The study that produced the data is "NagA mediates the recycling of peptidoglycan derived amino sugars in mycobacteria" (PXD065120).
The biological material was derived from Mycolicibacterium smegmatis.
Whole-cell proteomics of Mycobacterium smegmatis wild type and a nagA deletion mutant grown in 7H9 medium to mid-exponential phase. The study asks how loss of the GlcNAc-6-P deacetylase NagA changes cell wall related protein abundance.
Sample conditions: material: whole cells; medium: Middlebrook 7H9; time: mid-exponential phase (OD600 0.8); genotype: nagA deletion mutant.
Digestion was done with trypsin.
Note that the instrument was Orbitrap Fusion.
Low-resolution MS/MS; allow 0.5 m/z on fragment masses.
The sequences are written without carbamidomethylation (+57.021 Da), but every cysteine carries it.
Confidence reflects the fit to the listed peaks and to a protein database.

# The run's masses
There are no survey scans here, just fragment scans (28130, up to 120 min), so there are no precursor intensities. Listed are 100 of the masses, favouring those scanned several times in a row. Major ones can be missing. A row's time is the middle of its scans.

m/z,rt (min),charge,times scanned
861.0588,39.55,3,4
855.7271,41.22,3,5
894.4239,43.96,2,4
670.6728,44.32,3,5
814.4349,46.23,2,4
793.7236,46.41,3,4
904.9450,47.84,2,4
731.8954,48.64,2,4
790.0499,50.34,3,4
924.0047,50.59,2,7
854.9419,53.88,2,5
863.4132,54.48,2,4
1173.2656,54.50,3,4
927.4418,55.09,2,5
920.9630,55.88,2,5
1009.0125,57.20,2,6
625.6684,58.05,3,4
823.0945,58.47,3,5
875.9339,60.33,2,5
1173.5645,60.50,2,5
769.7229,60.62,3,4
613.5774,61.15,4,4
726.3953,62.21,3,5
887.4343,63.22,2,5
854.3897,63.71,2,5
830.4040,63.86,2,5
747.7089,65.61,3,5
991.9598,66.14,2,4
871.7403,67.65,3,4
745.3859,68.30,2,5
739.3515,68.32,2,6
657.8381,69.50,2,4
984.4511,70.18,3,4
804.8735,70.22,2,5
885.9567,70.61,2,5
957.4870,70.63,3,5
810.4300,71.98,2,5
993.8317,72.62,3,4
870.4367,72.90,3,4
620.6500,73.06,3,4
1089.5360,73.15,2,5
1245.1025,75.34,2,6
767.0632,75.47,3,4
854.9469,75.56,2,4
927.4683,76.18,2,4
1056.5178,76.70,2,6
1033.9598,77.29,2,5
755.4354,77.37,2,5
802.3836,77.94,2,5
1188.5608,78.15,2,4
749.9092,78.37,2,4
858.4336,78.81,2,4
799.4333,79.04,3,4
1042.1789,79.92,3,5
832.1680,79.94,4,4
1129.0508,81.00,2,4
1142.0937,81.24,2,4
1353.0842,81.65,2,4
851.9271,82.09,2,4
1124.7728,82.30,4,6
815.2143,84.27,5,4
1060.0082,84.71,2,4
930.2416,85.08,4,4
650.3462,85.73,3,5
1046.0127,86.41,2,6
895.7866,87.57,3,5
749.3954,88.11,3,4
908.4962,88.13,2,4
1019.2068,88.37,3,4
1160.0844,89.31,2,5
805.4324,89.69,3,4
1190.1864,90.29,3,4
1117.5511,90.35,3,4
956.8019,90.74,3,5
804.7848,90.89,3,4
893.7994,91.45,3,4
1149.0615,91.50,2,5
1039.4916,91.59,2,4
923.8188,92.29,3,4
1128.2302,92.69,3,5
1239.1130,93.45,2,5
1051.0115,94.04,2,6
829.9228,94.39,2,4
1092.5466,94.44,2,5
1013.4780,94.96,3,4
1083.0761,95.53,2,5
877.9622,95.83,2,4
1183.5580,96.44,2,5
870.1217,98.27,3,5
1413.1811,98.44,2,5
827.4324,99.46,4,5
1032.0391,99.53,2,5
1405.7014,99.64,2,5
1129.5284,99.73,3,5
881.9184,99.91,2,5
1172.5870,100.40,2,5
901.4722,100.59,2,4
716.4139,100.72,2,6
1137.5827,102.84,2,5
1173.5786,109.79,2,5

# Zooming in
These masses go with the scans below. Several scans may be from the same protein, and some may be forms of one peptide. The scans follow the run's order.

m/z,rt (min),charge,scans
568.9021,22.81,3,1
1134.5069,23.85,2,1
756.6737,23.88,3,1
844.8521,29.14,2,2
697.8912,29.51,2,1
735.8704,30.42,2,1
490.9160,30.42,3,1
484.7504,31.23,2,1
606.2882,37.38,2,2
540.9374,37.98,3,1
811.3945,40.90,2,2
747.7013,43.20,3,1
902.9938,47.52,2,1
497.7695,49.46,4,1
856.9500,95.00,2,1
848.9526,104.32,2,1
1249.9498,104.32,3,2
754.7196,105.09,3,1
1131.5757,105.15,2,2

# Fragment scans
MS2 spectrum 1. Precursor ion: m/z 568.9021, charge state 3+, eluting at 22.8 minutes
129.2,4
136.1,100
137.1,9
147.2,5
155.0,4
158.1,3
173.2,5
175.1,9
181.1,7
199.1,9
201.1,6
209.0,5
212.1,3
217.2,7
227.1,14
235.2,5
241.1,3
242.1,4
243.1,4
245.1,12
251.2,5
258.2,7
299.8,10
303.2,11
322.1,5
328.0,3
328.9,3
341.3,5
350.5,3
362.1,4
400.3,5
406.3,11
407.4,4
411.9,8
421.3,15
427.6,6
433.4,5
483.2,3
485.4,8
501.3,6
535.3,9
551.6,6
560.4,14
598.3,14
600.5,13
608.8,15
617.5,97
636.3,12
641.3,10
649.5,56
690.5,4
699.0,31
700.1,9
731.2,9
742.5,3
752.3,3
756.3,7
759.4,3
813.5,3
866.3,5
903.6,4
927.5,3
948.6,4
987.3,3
Peaks accounted for: 175.1 y1+; 322.1 y2+; 485.4 y3+; 600.5 y9++; 649.5 y10++; 731.2 y11++; 245.1 b2+; 158.1 y1-NH3+; 227.1 b2-H2O+; 136.1 Y immonium
Peptide call: EDYPNRDDTNYM[+15.9949]R [very strong, 99%]

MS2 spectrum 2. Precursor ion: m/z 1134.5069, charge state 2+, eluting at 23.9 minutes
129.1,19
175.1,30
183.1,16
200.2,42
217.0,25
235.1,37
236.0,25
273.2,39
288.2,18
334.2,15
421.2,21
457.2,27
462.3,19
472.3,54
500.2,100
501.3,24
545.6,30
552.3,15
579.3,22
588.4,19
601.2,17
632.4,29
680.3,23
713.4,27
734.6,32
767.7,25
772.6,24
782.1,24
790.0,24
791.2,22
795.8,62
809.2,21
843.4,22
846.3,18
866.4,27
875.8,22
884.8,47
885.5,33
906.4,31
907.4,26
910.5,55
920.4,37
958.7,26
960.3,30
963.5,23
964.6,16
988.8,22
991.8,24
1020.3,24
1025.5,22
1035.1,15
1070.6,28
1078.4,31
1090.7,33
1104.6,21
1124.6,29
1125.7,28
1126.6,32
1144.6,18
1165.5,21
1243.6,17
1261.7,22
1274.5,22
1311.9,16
Peaks accounted for: 175.1 y1+; 680.3 y5+; 809.2 y6+; 910.5 y7+; 1025.5 y8+; 1124.6 y9+; 1261.7 y10+; 884.8 y15++; 1035.1 y17++; 200.2 b2+; 500.2 b4+; 734.6 b6+; 920.4 b8+; 1144.6 b10+; 1243.6 b11+; 183.1 b2-NH3+; 579.3 b5-H2O+; 472.3 a4+; 501.3 b4+ isotope
Peptide call: AQYHPHADSHVDTEENVYR [very strong, 99%]

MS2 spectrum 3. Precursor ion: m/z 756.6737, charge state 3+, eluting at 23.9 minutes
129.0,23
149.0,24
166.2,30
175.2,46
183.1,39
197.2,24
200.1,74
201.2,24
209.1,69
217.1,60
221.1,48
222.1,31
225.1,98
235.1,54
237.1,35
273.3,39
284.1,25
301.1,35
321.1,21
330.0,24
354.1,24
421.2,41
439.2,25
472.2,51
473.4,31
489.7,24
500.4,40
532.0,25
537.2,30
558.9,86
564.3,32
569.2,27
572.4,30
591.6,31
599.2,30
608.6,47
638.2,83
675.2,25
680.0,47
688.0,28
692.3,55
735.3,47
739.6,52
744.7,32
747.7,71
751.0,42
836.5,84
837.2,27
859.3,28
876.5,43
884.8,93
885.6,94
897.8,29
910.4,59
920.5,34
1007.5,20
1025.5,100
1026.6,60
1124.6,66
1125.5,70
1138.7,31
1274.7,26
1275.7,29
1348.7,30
The same neutral mass as scan 2, in a different charge state and at about the same time. Recurring here: scan 2's b2+, b4+, b8+, y1+, y7+, y8+, y9+ and y15++.
Peaks accounted for: 175.2 y1+; 910.4 y7+; 1025.5 y8+; 1124.6 y9+; 421.2 y10+++; 1348.7 y11+; 675.2 y11++; 836.5 y14++; 884.8 y15++; 200.1 b2+; 500.4 b4+; 920.5 b8+; 1007.5 b9+; 680.0 b12++; 859.3 b15++; 321.1 y2-NH3+; 183.1 b2-NH3+; 751.0 prec-H2O+++; 1026.6 y8+ isotope
Peptide call: AQYHPHADSHVDTEENVYR [very strong, 99%]

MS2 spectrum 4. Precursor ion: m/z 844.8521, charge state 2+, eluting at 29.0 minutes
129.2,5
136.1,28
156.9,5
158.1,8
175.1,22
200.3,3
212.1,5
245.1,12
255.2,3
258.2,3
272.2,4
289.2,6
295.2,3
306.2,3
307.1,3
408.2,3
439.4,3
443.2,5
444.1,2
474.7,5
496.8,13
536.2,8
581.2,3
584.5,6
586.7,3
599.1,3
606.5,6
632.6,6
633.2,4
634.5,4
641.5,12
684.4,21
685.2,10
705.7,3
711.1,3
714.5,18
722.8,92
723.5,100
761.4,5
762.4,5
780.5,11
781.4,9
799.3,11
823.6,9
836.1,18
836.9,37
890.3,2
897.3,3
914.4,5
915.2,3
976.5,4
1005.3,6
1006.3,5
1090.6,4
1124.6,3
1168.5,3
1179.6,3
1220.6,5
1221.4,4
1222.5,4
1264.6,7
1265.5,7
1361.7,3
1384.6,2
Against scan 1, the neutral mass is about 15.99 Da lighter. Recurring here: that scan's b2+ and y1+. Moved by the same mass, divided by the ion's charge: scan 1's y2+ to 306.2, y10++ to 641.5, y11++ to 722.8.
Peaks accounted for: 175.1 y1+; 306.2 y2+; 684.4 y5+; 799.3 y6+; 914.4 y7+; 641.5 y10++; 722.8 y11++; 780.5 y12++; 245.1 b2+; 408.2 b3+; 890.3 b7+; 1005.3 b8+; 1220.6 b10+; 158.1 y1-NH3+; 289.2 y2-NH3+; 897.3 y7-NH3+; 1264.6 y10-NH3+; 836.1 prec-H2O++; 136.1 Y immonium; 685.2 y5+ isotope; 915.2 y7+ isotope; 1006.3 b8+ isotope; 1265.5 y10-NH3+ isotope
Peptide call: EDYPNRDDTNYMR [very strong, 99%]

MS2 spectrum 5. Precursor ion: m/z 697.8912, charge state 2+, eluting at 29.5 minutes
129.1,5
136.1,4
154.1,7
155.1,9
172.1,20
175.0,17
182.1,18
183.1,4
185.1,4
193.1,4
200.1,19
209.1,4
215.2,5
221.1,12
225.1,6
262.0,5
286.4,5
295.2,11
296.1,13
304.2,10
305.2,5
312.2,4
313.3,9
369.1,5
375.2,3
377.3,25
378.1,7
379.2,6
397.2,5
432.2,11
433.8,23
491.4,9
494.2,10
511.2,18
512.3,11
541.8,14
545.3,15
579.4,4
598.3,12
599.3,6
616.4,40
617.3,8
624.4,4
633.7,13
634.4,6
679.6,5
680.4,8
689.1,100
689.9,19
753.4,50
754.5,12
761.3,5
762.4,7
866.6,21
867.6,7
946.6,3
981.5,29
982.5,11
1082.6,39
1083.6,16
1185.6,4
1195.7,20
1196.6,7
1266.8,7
Peaks accounted for: 175.0 y1+; 304.2 y2+; 432.2 y3+; 545.3 y4+; 616.4 y5+; 753.4 y6+; 377.3 y6++; 866.6 y7+; 433.8 y7++; 981.5 y8+; 491.4 y8++; 1082.6 y9+; 541.8 y9++; 1195.7 y10+; 1266.8 y11+; 200.1 b2+; 313.3 b3+; 182.1 b2-H2O+; 295.2 b3-H2O+; 296.1 b3-NH3+; 397.2 b4-NH3+; 511.2 b5-H2O+; 624.4 b6-H2O+; 762.4 b7-NH3+; 946.6 b9-NH3+; 172.1 a2+; 598.3 y5-H2O+ or y10++; 689.1 prec-H2O++; 617.3 y5+ isotope; 754.5 y6+ isotope; 867.6 y7+ isotope; 982.5 y8+ isotope; 1083.6 y9+ isotope; 1196.6 y10+ isotope
Peptide call: QALTDIHALKER [very strong, 99%]

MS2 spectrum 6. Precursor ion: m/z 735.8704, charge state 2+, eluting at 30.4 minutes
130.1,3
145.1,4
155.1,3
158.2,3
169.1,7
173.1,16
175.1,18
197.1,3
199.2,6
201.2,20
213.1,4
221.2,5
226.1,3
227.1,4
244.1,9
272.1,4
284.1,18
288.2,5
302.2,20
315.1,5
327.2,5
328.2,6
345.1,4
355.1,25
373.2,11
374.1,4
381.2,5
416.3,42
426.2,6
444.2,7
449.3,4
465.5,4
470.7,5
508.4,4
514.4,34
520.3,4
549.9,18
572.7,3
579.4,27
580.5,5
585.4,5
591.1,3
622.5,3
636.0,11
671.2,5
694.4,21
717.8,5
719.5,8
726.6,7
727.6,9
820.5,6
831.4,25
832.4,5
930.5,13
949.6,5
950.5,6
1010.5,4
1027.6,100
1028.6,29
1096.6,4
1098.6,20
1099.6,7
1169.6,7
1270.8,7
Peaks accounted for: 175.1 y1+; 288.2 y2+; 508.4 y4+; 579.4 y5+; 694.4 y6+; 831.4 y7+; 416.3 y7++; 930.5 y8+; 1027.6 y9+; 514.4 y9++; 1098.6 y10+; 549.9 y10++; 1169.6 y11+; 585.4 y11++; 1270.8 y12+; 636.0 y12++; 201.2 b2+; 302.2 b3+; 373.2 b4+; 444.2 b5+; 158.2 y1-NH3+; 1010.5 y9-NH3+; 284.1 b3-H2O+; 355.1 b4-H2O+; 426.2 b5-H2O+; 622.5 b7-H2O+; 173.1 a2+; 374.1 b4+ isotope; 580.5 y5+ isotope; 832.4 y7+ isotope; 1028.6 y9+ isotope; 1099.6 y10+ isotope
Peptide call: AETAAPVHDAGYLR [very strong, 99%]

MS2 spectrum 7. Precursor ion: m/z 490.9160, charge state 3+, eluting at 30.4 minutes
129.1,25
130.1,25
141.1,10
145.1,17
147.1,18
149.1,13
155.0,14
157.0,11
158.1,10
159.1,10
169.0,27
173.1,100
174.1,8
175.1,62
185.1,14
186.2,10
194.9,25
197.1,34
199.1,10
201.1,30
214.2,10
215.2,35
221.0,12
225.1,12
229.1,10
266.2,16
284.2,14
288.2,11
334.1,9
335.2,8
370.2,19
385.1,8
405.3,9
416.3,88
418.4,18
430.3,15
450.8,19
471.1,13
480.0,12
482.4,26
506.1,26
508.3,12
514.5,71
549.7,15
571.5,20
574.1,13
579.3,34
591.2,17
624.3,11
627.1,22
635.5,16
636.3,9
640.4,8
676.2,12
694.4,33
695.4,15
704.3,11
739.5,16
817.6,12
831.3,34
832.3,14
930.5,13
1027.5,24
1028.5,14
The same neutral mass as scan 6, at another charge and at about the same time. Shared peaks include that scan's y4+, y5+, y6+, y7+, y7++, y8+, y9+ and y9++.
Peaks accounted for: 175.1 y1+; 288.2 y2+; 508.3 y4+; 579.3 y5+; 694.4 y6+; 831.3 y7+; 416.3 y7++; 930.5 y8+; 1027.5 y9+; 514.5 y9++; 201.1 b2+; 640.4 b7+; 482.4 b10++; 157.0 y1-H2O+; 385.1 y11-NH3+++; 173.1 a2+; 695.4 y6+ isotope; 832.3 y7+ isotope; 1028.5 y9+ isotope
Peptide call: AETAAPVHDAGYLR [very strong, 99%]

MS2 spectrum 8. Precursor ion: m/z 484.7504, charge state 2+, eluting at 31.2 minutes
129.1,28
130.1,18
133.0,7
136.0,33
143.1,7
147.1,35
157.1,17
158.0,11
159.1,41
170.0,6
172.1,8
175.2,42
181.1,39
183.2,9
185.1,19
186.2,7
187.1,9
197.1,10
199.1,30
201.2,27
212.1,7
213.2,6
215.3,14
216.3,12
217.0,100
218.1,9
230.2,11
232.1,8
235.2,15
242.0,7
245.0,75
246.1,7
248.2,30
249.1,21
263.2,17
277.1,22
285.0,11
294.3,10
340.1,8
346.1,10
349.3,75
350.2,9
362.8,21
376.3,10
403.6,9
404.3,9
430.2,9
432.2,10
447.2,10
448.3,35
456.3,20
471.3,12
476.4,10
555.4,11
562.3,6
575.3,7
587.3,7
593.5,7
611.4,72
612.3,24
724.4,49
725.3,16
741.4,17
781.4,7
Peaks accounted for: 147.1 y1+; 248.2 y2+; 349.3 y3+; 448.3 y4+; 611.4 y5+; 724.4 y6+; 362.8 y6++; 245.0 b2+; 129.1 y1-H2O+; 230.2 y2-H2O+; 593.5 y5-H2O+; 340.1 b3-H2O+; 217.0 a2+; 136.0 Y immonium; 350.2 y3+ isotope; 612.3 y5+ isotope; 725.3 y6+ isotope
Peptide call: DEIYVTTK [very strong, 99%]

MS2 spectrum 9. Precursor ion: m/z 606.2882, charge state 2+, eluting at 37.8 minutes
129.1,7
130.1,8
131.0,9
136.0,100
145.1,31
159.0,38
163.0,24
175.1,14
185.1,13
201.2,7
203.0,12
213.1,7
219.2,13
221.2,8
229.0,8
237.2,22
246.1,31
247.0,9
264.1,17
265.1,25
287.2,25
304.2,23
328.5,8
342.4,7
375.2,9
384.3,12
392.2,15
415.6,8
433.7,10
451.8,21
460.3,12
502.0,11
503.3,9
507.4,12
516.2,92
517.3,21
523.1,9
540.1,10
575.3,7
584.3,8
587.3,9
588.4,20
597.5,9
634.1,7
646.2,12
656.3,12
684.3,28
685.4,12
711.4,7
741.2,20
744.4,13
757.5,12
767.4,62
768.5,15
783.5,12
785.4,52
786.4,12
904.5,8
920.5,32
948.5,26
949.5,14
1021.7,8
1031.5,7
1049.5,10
Peaks accounted for: 163.0 y2+; 264.1 y3+; 304.2 b2+; 516.2 b4+; 684.3 b6+; 785.4 b7+; 948.5 b8+; 1049.5 b9+; 145.1 y2-H2O+; 246.1 y3-H2O+; 287.2 b2-NH3+; 384.3 b3-NH3+; 767.4 b7-H2O+; 1031.5 b9-H2O+; 920.5 a8+; 597.5 prec-H2O++; 136.0 Y immonium; 517.3 b4+ isotope; 685.4 b6+ isotope; 768.5 b7-H2O+ isotope; 786.4 b7+ isotope; 949.5 b8+ isotope
Peptide call: FRPDPATYTGS [very strong, 99%]

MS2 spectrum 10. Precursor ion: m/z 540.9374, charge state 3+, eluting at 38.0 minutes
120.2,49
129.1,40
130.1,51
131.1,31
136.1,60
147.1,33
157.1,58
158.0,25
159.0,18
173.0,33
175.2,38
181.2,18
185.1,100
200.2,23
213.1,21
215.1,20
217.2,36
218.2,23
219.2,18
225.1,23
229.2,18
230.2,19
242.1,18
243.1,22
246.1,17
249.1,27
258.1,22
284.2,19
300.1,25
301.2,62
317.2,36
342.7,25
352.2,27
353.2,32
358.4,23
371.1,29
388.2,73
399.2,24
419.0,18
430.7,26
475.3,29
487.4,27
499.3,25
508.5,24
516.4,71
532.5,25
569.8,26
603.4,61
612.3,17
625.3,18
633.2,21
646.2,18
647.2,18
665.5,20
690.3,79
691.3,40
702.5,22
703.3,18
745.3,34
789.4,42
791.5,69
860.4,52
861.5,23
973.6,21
Peaks accounted for: 175.2 y1+; 246.1 y2+; 317.2 y3+; 388.2 y4+; 516.4 y5+; 603.4 y6+; 690.3 y7+; 791.5 y8+; 185.1 b2+; 229.2 y2-NH3+; 300.1 y3-NH3+; 157.1 a2+ or y1-H2O+; 120.2 F immonium; 691.3 y7+ isotope
Peptide call: LATPDQGFTSSQAAAR [very strong, 99%]

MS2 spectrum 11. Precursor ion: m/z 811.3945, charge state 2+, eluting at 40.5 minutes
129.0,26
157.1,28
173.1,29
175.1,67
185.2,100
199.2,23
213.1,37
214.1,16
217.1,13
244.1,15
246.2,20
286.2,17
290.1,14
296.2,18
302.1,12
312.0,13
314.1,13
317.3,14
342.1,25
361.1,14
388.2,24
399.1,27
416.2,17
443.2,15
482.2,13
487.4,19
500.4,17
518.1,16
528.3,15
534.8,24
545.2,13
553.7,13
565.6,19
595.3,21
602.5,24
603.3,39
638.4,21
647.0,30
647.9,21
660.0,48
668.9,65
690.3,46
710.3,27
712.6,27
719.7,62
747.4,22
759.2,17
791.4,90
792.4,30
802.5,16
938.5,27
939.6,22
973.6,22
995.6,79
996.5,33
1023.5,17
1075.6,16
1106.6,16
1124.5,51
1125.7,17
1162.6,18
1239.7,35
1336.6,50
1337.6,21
Compared with scan 10, this peptide measures about 0.98 Da heavier. Shared peaks include scan 10's b2+, y1+, y2+, y3+, y4+, y6+, y7+ and y8+.
Peaks accounted for: 175.1 y1+; 246.2 y2+; 317.3 y3+; 388.2 y4+; 603.3 y6+; 690.3 y7+; 791.4 y8+; 938.5 y9+; 995.6 y10+; 1124.5 y11+; 1239.7 y12+; 1336.6 y13+; 668.9 y13++; 719.7 y14++; 185.2 b2+; 286.2 b3+; 157.1 a2+ or y1-H2O+; 1106.6 b11+ or y11-H2O+; 802.5 prec-H2O++; 792.4 y8+ isotope; 996.5 y10+ isotope; 1337.6 y13+ isotope
Peptide call: LATPDQ[+0.9840]GFTSSQAAAR [very strong, 98%]

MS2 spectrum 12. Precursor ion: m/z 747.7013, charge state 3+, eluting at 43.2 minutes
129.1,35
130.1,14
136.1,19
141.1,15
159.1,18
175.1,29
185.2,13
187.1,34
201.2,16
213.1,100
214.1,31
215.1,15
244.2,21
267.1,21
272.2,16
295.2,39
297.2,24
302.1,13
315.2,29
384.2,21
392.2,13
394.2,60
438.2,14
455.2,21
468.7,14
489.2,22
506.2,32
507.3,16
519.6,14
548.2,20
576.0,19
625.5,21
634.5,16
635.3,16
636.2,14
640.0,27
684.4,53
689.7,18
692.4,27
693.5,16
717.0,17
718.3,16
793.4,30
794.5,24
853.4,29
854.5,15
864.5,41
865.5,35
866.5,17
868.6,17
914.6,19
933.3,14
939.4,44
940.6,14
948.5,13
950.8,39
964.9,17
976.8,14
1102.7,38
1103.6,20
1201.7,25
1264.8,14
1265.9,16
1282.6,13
Peaks accounted for: 175.1 y1+; 201.2 y3++; 692.4 y6+; 793.4 y7+; 864.5 y8+; 1264.8 y12+; 914.6 y17++; 187.1 b2+; 244.2 b3+; 489.2 b10++; 640.0 b13++; 159.1 a2+; 315.2 a4+; 384.2 y3-NH3+ or b12+++; 689.7 b14++ or b21+++; 136.1 Y immonium
Peptide call: ADGVATTHHSGDEVATGYALLR [very strong, 98%]

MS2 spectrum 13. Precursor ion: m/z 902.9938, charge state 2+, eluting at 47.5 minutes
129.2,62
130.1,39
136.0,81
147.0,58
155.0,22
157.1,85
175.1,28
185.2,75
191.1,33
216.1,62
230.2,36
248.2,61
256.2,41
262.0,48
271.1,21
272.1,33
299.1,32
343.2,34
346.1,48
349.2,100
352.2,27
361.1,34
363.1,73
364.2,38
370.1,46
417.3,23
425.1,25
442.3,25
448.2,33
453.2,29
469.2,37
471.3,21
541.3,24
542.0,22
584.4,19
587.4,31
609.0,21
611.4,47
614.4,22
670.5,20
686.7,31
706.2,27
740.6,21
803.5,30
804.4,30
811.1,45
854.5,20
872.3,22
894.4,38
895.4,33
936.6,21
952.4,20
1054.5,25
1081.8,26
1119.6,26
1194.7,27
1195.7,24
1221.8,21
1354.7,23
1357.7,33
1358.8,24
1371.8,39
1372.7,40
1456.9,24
Against scan 8, the neutral mass is about 836.49 Da heavier. Shared peaks include that scan's y1+, y2+, y3+, y4+ and y5+.
Peaks accounted for: 147.0 y1+; 248.2 y2+; 349.2 y3+; 448.2 y4+; 611.4 y5+; 1221.8 y10+; 811.1 y15++; 185.2 b2+; 256.2 b3+; 471.3 b6+; 584.4 b7+; 952.4 b10+; 541.3 b11++; 1194.7 b12+; 1357.7 b13+; 1456.9 b14+; 453.2 b6-H2O+; 157.1 a2+; 894.4 prec-H2O++; 136.0 Y immonium; 1195.7 b12+ isotope; 1358.8 b13+ isotope
Peptide call: AIAASGIPRDEIYVTTK [very strong, 99%]

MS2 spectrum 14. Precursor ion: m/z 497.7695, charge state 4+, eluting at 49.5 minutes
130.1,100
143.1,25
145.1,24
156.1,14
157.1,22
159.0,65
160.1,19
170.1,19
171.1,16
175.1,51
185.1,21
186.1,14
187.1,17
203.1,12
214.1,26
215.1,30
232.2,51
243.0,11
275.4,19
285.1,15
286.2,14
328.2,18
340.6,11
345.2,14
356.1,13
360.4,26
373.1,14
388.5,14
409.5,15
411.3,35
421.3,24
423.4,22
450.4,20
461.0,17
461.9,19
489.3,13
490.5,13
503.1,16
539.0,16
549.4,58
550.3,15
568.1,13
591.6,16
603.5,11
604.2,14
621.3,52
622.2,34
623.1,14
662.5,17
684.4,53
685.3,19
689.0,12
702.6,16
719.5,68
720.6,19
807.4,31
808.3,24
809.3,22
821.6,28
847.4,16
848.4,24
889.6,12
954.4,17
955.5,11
Peaks accounted for: 450.4 y3+; 549.4 y4+; 275.4 y4++; 662.5 y5+; 719.5 y6+; 360.4 y6++; 889.6 y8+; 503.1 y9++; 388.5 y11+++; 689.0 y13++; 203.1 b2+; 185.1 b2-H2O+; 175.1 a2+
Peptide call: TTSNAHTLTGDGLGIVFRK [very strong, 99%]

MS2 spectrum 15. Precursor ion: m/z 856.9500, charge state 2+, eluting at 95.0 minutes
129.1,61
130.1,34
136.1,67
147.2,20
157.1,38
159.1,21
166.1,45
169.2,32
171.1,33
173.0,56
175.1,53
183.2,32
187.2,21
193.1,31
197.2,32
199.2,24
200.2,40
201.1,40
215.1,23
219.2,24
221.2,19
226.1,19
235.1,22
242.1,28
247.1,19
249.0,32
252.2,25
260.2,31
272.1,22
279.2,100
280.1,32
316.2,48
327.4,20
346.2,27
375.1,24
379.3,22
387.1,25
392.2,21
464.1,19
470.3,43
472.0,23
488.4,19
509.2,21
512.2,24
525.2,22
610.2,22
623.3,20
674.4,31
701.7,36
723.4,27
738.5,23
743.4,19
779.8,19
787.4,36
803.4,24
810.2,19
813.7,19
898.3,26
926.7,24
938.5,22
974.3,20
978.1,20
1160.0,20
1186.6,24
Peaks accounted for: 147.2 y1+; 260.2 y2+; 470.3 y4+; 674.4 y6+; 787.4 y7+; 201.1 b2+; 316.2 b3+; 129.1 y1-H2O+; 242.1 y2-H2O+; 183.2 b2-H2O+; 810.2 b7-NH3+; 173.0 a2+; 136.1 Y immonium
Peptide call: TVDFYSNVLGM[+15.9949]PLIK [very strong, 99%]

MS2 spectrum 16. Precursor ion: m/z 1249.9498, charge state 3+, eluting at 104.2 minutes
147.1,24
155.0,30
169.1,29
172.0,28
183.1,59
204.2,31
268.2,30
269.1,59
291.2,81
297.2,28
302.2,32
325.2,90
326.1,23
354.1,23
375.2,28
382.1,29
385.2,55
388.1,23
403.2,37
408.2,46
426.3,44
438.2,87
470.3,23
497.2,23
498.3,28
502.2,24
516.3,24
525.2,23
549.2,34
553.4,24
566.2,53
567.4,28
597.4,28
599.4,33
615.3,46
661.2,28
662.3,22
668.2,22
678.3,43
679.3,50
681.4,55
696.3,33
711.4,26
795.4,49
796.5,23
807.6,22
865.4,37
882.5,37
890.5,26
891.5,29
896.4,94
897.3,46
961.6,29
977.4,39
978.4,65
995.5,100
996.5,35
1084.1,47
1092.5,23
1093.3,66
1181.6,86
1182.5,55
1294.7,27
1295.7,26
Peaks accounted for: 147.1 y1+; 204.2 y2+; 291.2 y3+; 438.2 y4+; 566.2 y5+; 681.4 y6+; 795.4 y7+; 896.4 y8+; 1181.6 y11+; 1294.7 y12+; 891.5 y17++; 172.0 b2+; 269.1 b3+; 382.1 b4+; 597.4 b6+; 696.3 b7+; 882.5 b9+; 155.0 b2-NH3+; 678.3 b7-H2O+; 679.3 b7-NH3+; 865.4 b9-NH3+; 498.3 y9++ or b10++; 978.4 b10-NH3+ or y9-NH3+; 995.5 y9+ or b10+; 1092.5 y21++ or b11+; 796.5 y7+ isotope; 897.3 y8+ isotope; 1182.5 y11+ isotope; 1295.7 y12+ isotope
Peptide call: GNPINTVGELPAVGSSAPGFTLTGTDLGEVTNDQFSGK [very strong, 99%]

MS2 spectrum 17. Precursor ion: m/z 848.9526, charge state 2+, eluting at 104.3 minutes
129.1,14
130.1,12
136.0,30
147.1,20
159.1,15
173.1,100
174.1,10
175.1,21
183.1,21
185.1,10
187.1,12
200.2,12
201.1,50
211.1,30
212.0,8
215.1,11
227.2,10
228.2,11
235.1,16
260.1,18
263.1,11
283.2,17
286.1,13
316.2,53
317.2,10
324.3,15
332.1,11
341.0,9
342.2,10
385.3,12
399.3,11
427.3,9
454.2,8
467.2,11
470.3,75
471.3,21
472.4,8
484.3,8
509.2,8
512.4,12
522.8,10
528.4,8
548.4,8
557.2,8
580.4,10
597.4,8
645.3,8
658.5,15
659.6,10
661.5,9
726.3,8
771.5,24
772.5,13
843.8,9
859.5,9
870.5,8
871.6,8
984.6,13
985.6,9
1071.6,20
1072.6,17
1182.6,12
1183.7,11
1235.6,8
Relative to scan 15, this peptide measures about 15.99 Da lighter. Recurring here: scan 15's b2+, b3+, y1+, y2+ and y4+. Moved by the same mass: that scan's y6+ to 658.5, y7+ to 771.5.
Peaks accounted for: 147.1 y1+; 260.1 y2+; 470.3 y4+; 658.5 y6+; 771.5 y7+; 870.5 y8+; 984.6 y9+; 1071.6 y10+; 201.1 b2+; 316.2 b3+; 129.1 y1-H2O+; 183.1 b2-H2O+; 173.1 a2+; 136.0 Y immonium; 471.3 y4+ isotope; 772.5 y7+ isotope; 985.6 y9+ isotope; 1072.6 y10+ isotope
Peptide call: TVDFYSNVLGMPLIK [very strong, 99%]

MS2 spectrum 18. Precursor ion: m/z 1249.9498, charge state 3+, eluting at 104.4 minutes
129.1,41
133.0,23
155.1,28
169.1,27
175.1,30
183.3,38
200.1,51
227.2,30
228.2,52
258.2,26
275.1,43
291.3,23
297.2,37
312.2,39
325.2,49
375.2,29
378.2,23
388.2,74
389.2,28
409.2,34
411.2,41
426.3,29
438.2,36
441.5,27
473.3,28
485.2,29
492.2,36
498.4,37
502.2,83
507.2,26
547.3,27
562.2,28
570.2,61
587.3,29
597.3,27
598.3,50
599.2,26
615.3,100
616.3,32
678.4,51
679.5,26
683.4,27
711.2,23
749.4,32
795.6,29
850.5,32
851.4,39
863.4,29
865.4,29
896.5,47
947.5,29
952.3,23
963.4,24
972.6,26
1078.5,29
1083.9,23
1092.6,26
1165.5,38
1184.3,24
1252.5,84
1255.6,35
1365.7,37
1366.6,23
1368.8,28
Same precursor as scan 16 and at about the same time. Recurring here: scan 16's b6+, y3+, y4+, y7+ and y8+.
Peaks accounted for: 291.3 y3+; 438.2 y4+; 795.6 y7+; 896.5 y8+; 597.3 b6+; 129.1 y1-H2O+; 155.1 b2-NH3+; 678.4 b7-H2O+; 865.4 b9-NH3+; 498.4 y9++ or b10++; 1092.6 b11+ or y21++; 679.5 b7-H2O+ isotope
Peptide call: GNPINTVGELPAVGSSAPGFTLTGTDLGEVTNDQFSGK [weak, 60%] / none of these [weak, 40%]

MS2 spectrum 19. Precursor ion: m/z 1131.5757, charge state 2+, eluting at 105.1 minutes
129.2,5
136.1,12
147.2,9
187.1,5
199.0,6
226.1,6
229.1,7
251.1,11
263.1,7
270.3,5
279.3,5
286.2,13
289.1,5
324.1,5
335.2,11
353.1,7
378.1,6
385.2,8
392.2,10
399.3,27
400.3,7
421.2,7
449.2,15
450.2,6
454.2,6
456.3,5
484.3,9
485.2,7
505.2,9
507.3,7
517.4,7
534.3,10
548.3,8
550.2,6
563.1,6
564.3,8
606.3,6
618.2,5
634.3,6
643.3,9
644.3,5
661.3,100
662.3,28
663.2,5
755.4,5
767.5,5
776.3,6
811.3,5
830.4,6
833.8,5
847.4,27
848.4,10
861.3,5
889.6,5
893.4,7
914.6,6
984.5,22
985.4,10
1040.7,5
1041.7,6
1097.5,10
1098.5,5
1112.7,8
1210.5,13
Peaks accounted for: 147.2 y1+; 335.2 y3+; 507.3 y5+; 564.3 y6+; 661.3 y7+; 847.4 y8+; 984.5 y9+; 1097.5 y10+; 1210.5 y11+; 399.3 b4+; 776.3 b7+; 889.6 b8+; 129.2 y1-H2O+; 830.4 y8-NH3+; 534.3 a5+; 643.3 b6-H2O+ or y7-H2O+; 136.1 Y immonium; 400.3 b4+ isotope; 662.3 y7+ isotope; 848.4 y8+ isotope; 985.4 y9+ isotope; 1098.5 y10+ isotope
Peptide call: LGLDYVDLYLIHWPGGDTSK [very strong, 99%]

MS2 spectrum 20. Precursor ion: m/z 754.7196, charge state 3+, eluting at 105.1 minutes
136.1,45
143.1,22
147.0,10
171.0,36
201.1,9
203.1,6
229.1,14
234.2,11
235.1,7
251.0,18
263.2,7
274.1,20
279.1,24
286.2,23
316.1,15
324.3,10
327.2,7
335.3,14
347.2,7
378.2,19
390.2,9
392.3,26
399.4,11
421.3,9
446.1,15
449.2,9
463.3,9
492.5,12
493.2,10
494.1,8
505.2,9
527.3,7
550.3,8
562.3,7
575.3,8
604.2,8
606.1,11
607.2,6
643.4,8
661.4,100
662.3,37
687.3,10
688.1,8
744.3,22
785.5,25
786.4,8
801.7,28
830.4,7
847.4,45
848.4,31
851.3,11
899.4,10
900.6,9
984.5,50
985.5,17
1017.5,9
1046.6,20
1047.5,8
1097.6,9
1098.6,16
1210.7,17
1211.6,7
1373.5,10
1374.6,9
Same neutral mass as scan 19, in a different charge state and at about the same time. Shared peaks include that scan's b4+, y1+, y3+, y8+, y9+, y10+ and y11+.
Peaks accounted for: 147.0 y1+; 234.2 y2+; 335.3 y3+; 847.4 y8+; 984.5 y9+; 1097.6 y10+; 1210.7 y11+; 606.1 y11++; 687.3 y12++; 744.3 y13++; 851.3 y15++; 1046.6 y18++; 171.0 b2+; 399.4 b4+; 562.3 b5+; 830.4 y8-NH3+; 661.4 y7+ or b6+; 801.7 b13++ or y14++; 136.1 Y immonium; 848.4 y8+ isotope; 985.5 y9+ isotope; 1211.6 y11+ isotope
Peptide call: LGLDYVDLYLIHWPGGDTSK [very strong, 99%]

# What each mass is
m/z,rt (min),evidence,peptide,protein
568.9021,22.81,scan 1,EDYPNRDDTNYM[+15.9949]R,sdhA
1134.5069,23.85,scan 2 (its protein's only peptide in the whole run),AQYHPHADSHVDTEENVYR,IolE protein (A0R190) (rests on one peptide)
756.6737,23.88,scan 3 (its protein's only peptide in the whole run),AQYHPHADSHVDTEENVYR,IolE protein (A0R190) (rests on one peptide)
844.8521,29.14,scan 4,EDYPNRDDTNYMR,sdhA
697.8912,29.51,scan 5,QALTDIHALKER,sdhA
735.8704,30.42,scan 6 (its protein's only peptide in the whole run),AETAAPVHDAGYLR,DUF1802 family protein (A0QVP2) (rests on one peptide)
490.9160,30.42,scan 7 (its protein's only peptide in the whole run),AETAAPVHDAGYLR,DUF1802 family protein (A0QVP2) (rests on one peptide)
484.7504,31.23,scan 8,DEIYVTTK,MSMEG_2407
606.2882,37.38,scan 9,FRPDPATYTGS,MSMEG_2407
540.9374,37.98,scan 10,LATPDQGFTSSQAAAR,MSMEG_2407
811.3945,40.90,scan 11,LATPDQ[+0.9840]GFTSSQAAAR,MSMEG_2407
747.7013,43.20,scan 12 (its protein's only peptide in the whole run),ADGVATTHHSGDEVATGYALLR,Pyridoxamine 5'-phosphate oxidase family protein (A0R6F1) (rests on one peptide)
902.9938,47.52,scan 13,AIAASGIPRDEIYVTTK,MSMEG_2407
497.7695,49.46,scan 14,TTSNAHTLTGDGLGIVFRK,sdhA
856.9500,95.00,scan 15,TVDFYSNVLGM[+15.9949]PLIK,Glyoxalase/bleomycin resistance protein/dioxygenase (I7FWP0)
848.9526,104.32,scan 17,TVDFYSNVLGMPLIK,Glyoxalase/bleomycin resistance protein/dioxygenase (I7FWP0)
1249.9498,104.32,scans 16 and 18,GNPINTVGELPAVGSSAPGFTLTGTDLGEVTNDQFSGK,tpx
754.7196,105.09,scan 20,LGLDYVDLYLIHWPGGDTSK,MSMEG_2407
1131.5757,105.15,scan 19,LGLDYVDLYLIHWPGGDTSK,MSMEG_2407

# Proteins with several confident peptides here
- Scans 1, 4, 5 and 14: 3 peptides of Succinate dehydrogenase flavoprotein subunit (sdhA, I7FYK4). These scans cover residues 212-230, 477-488 and 538-550 of its 584 residues.
- Scans 8, 9, 10, 11, 13, 19 and 20: 5 peptides of Aldo-keto reductase MSMEG_2407/MSMEI_2346 (MSMEG_2407, A0QV09). These scans cover residues 67-99, 105-124 and 273-283 of its 283 residues.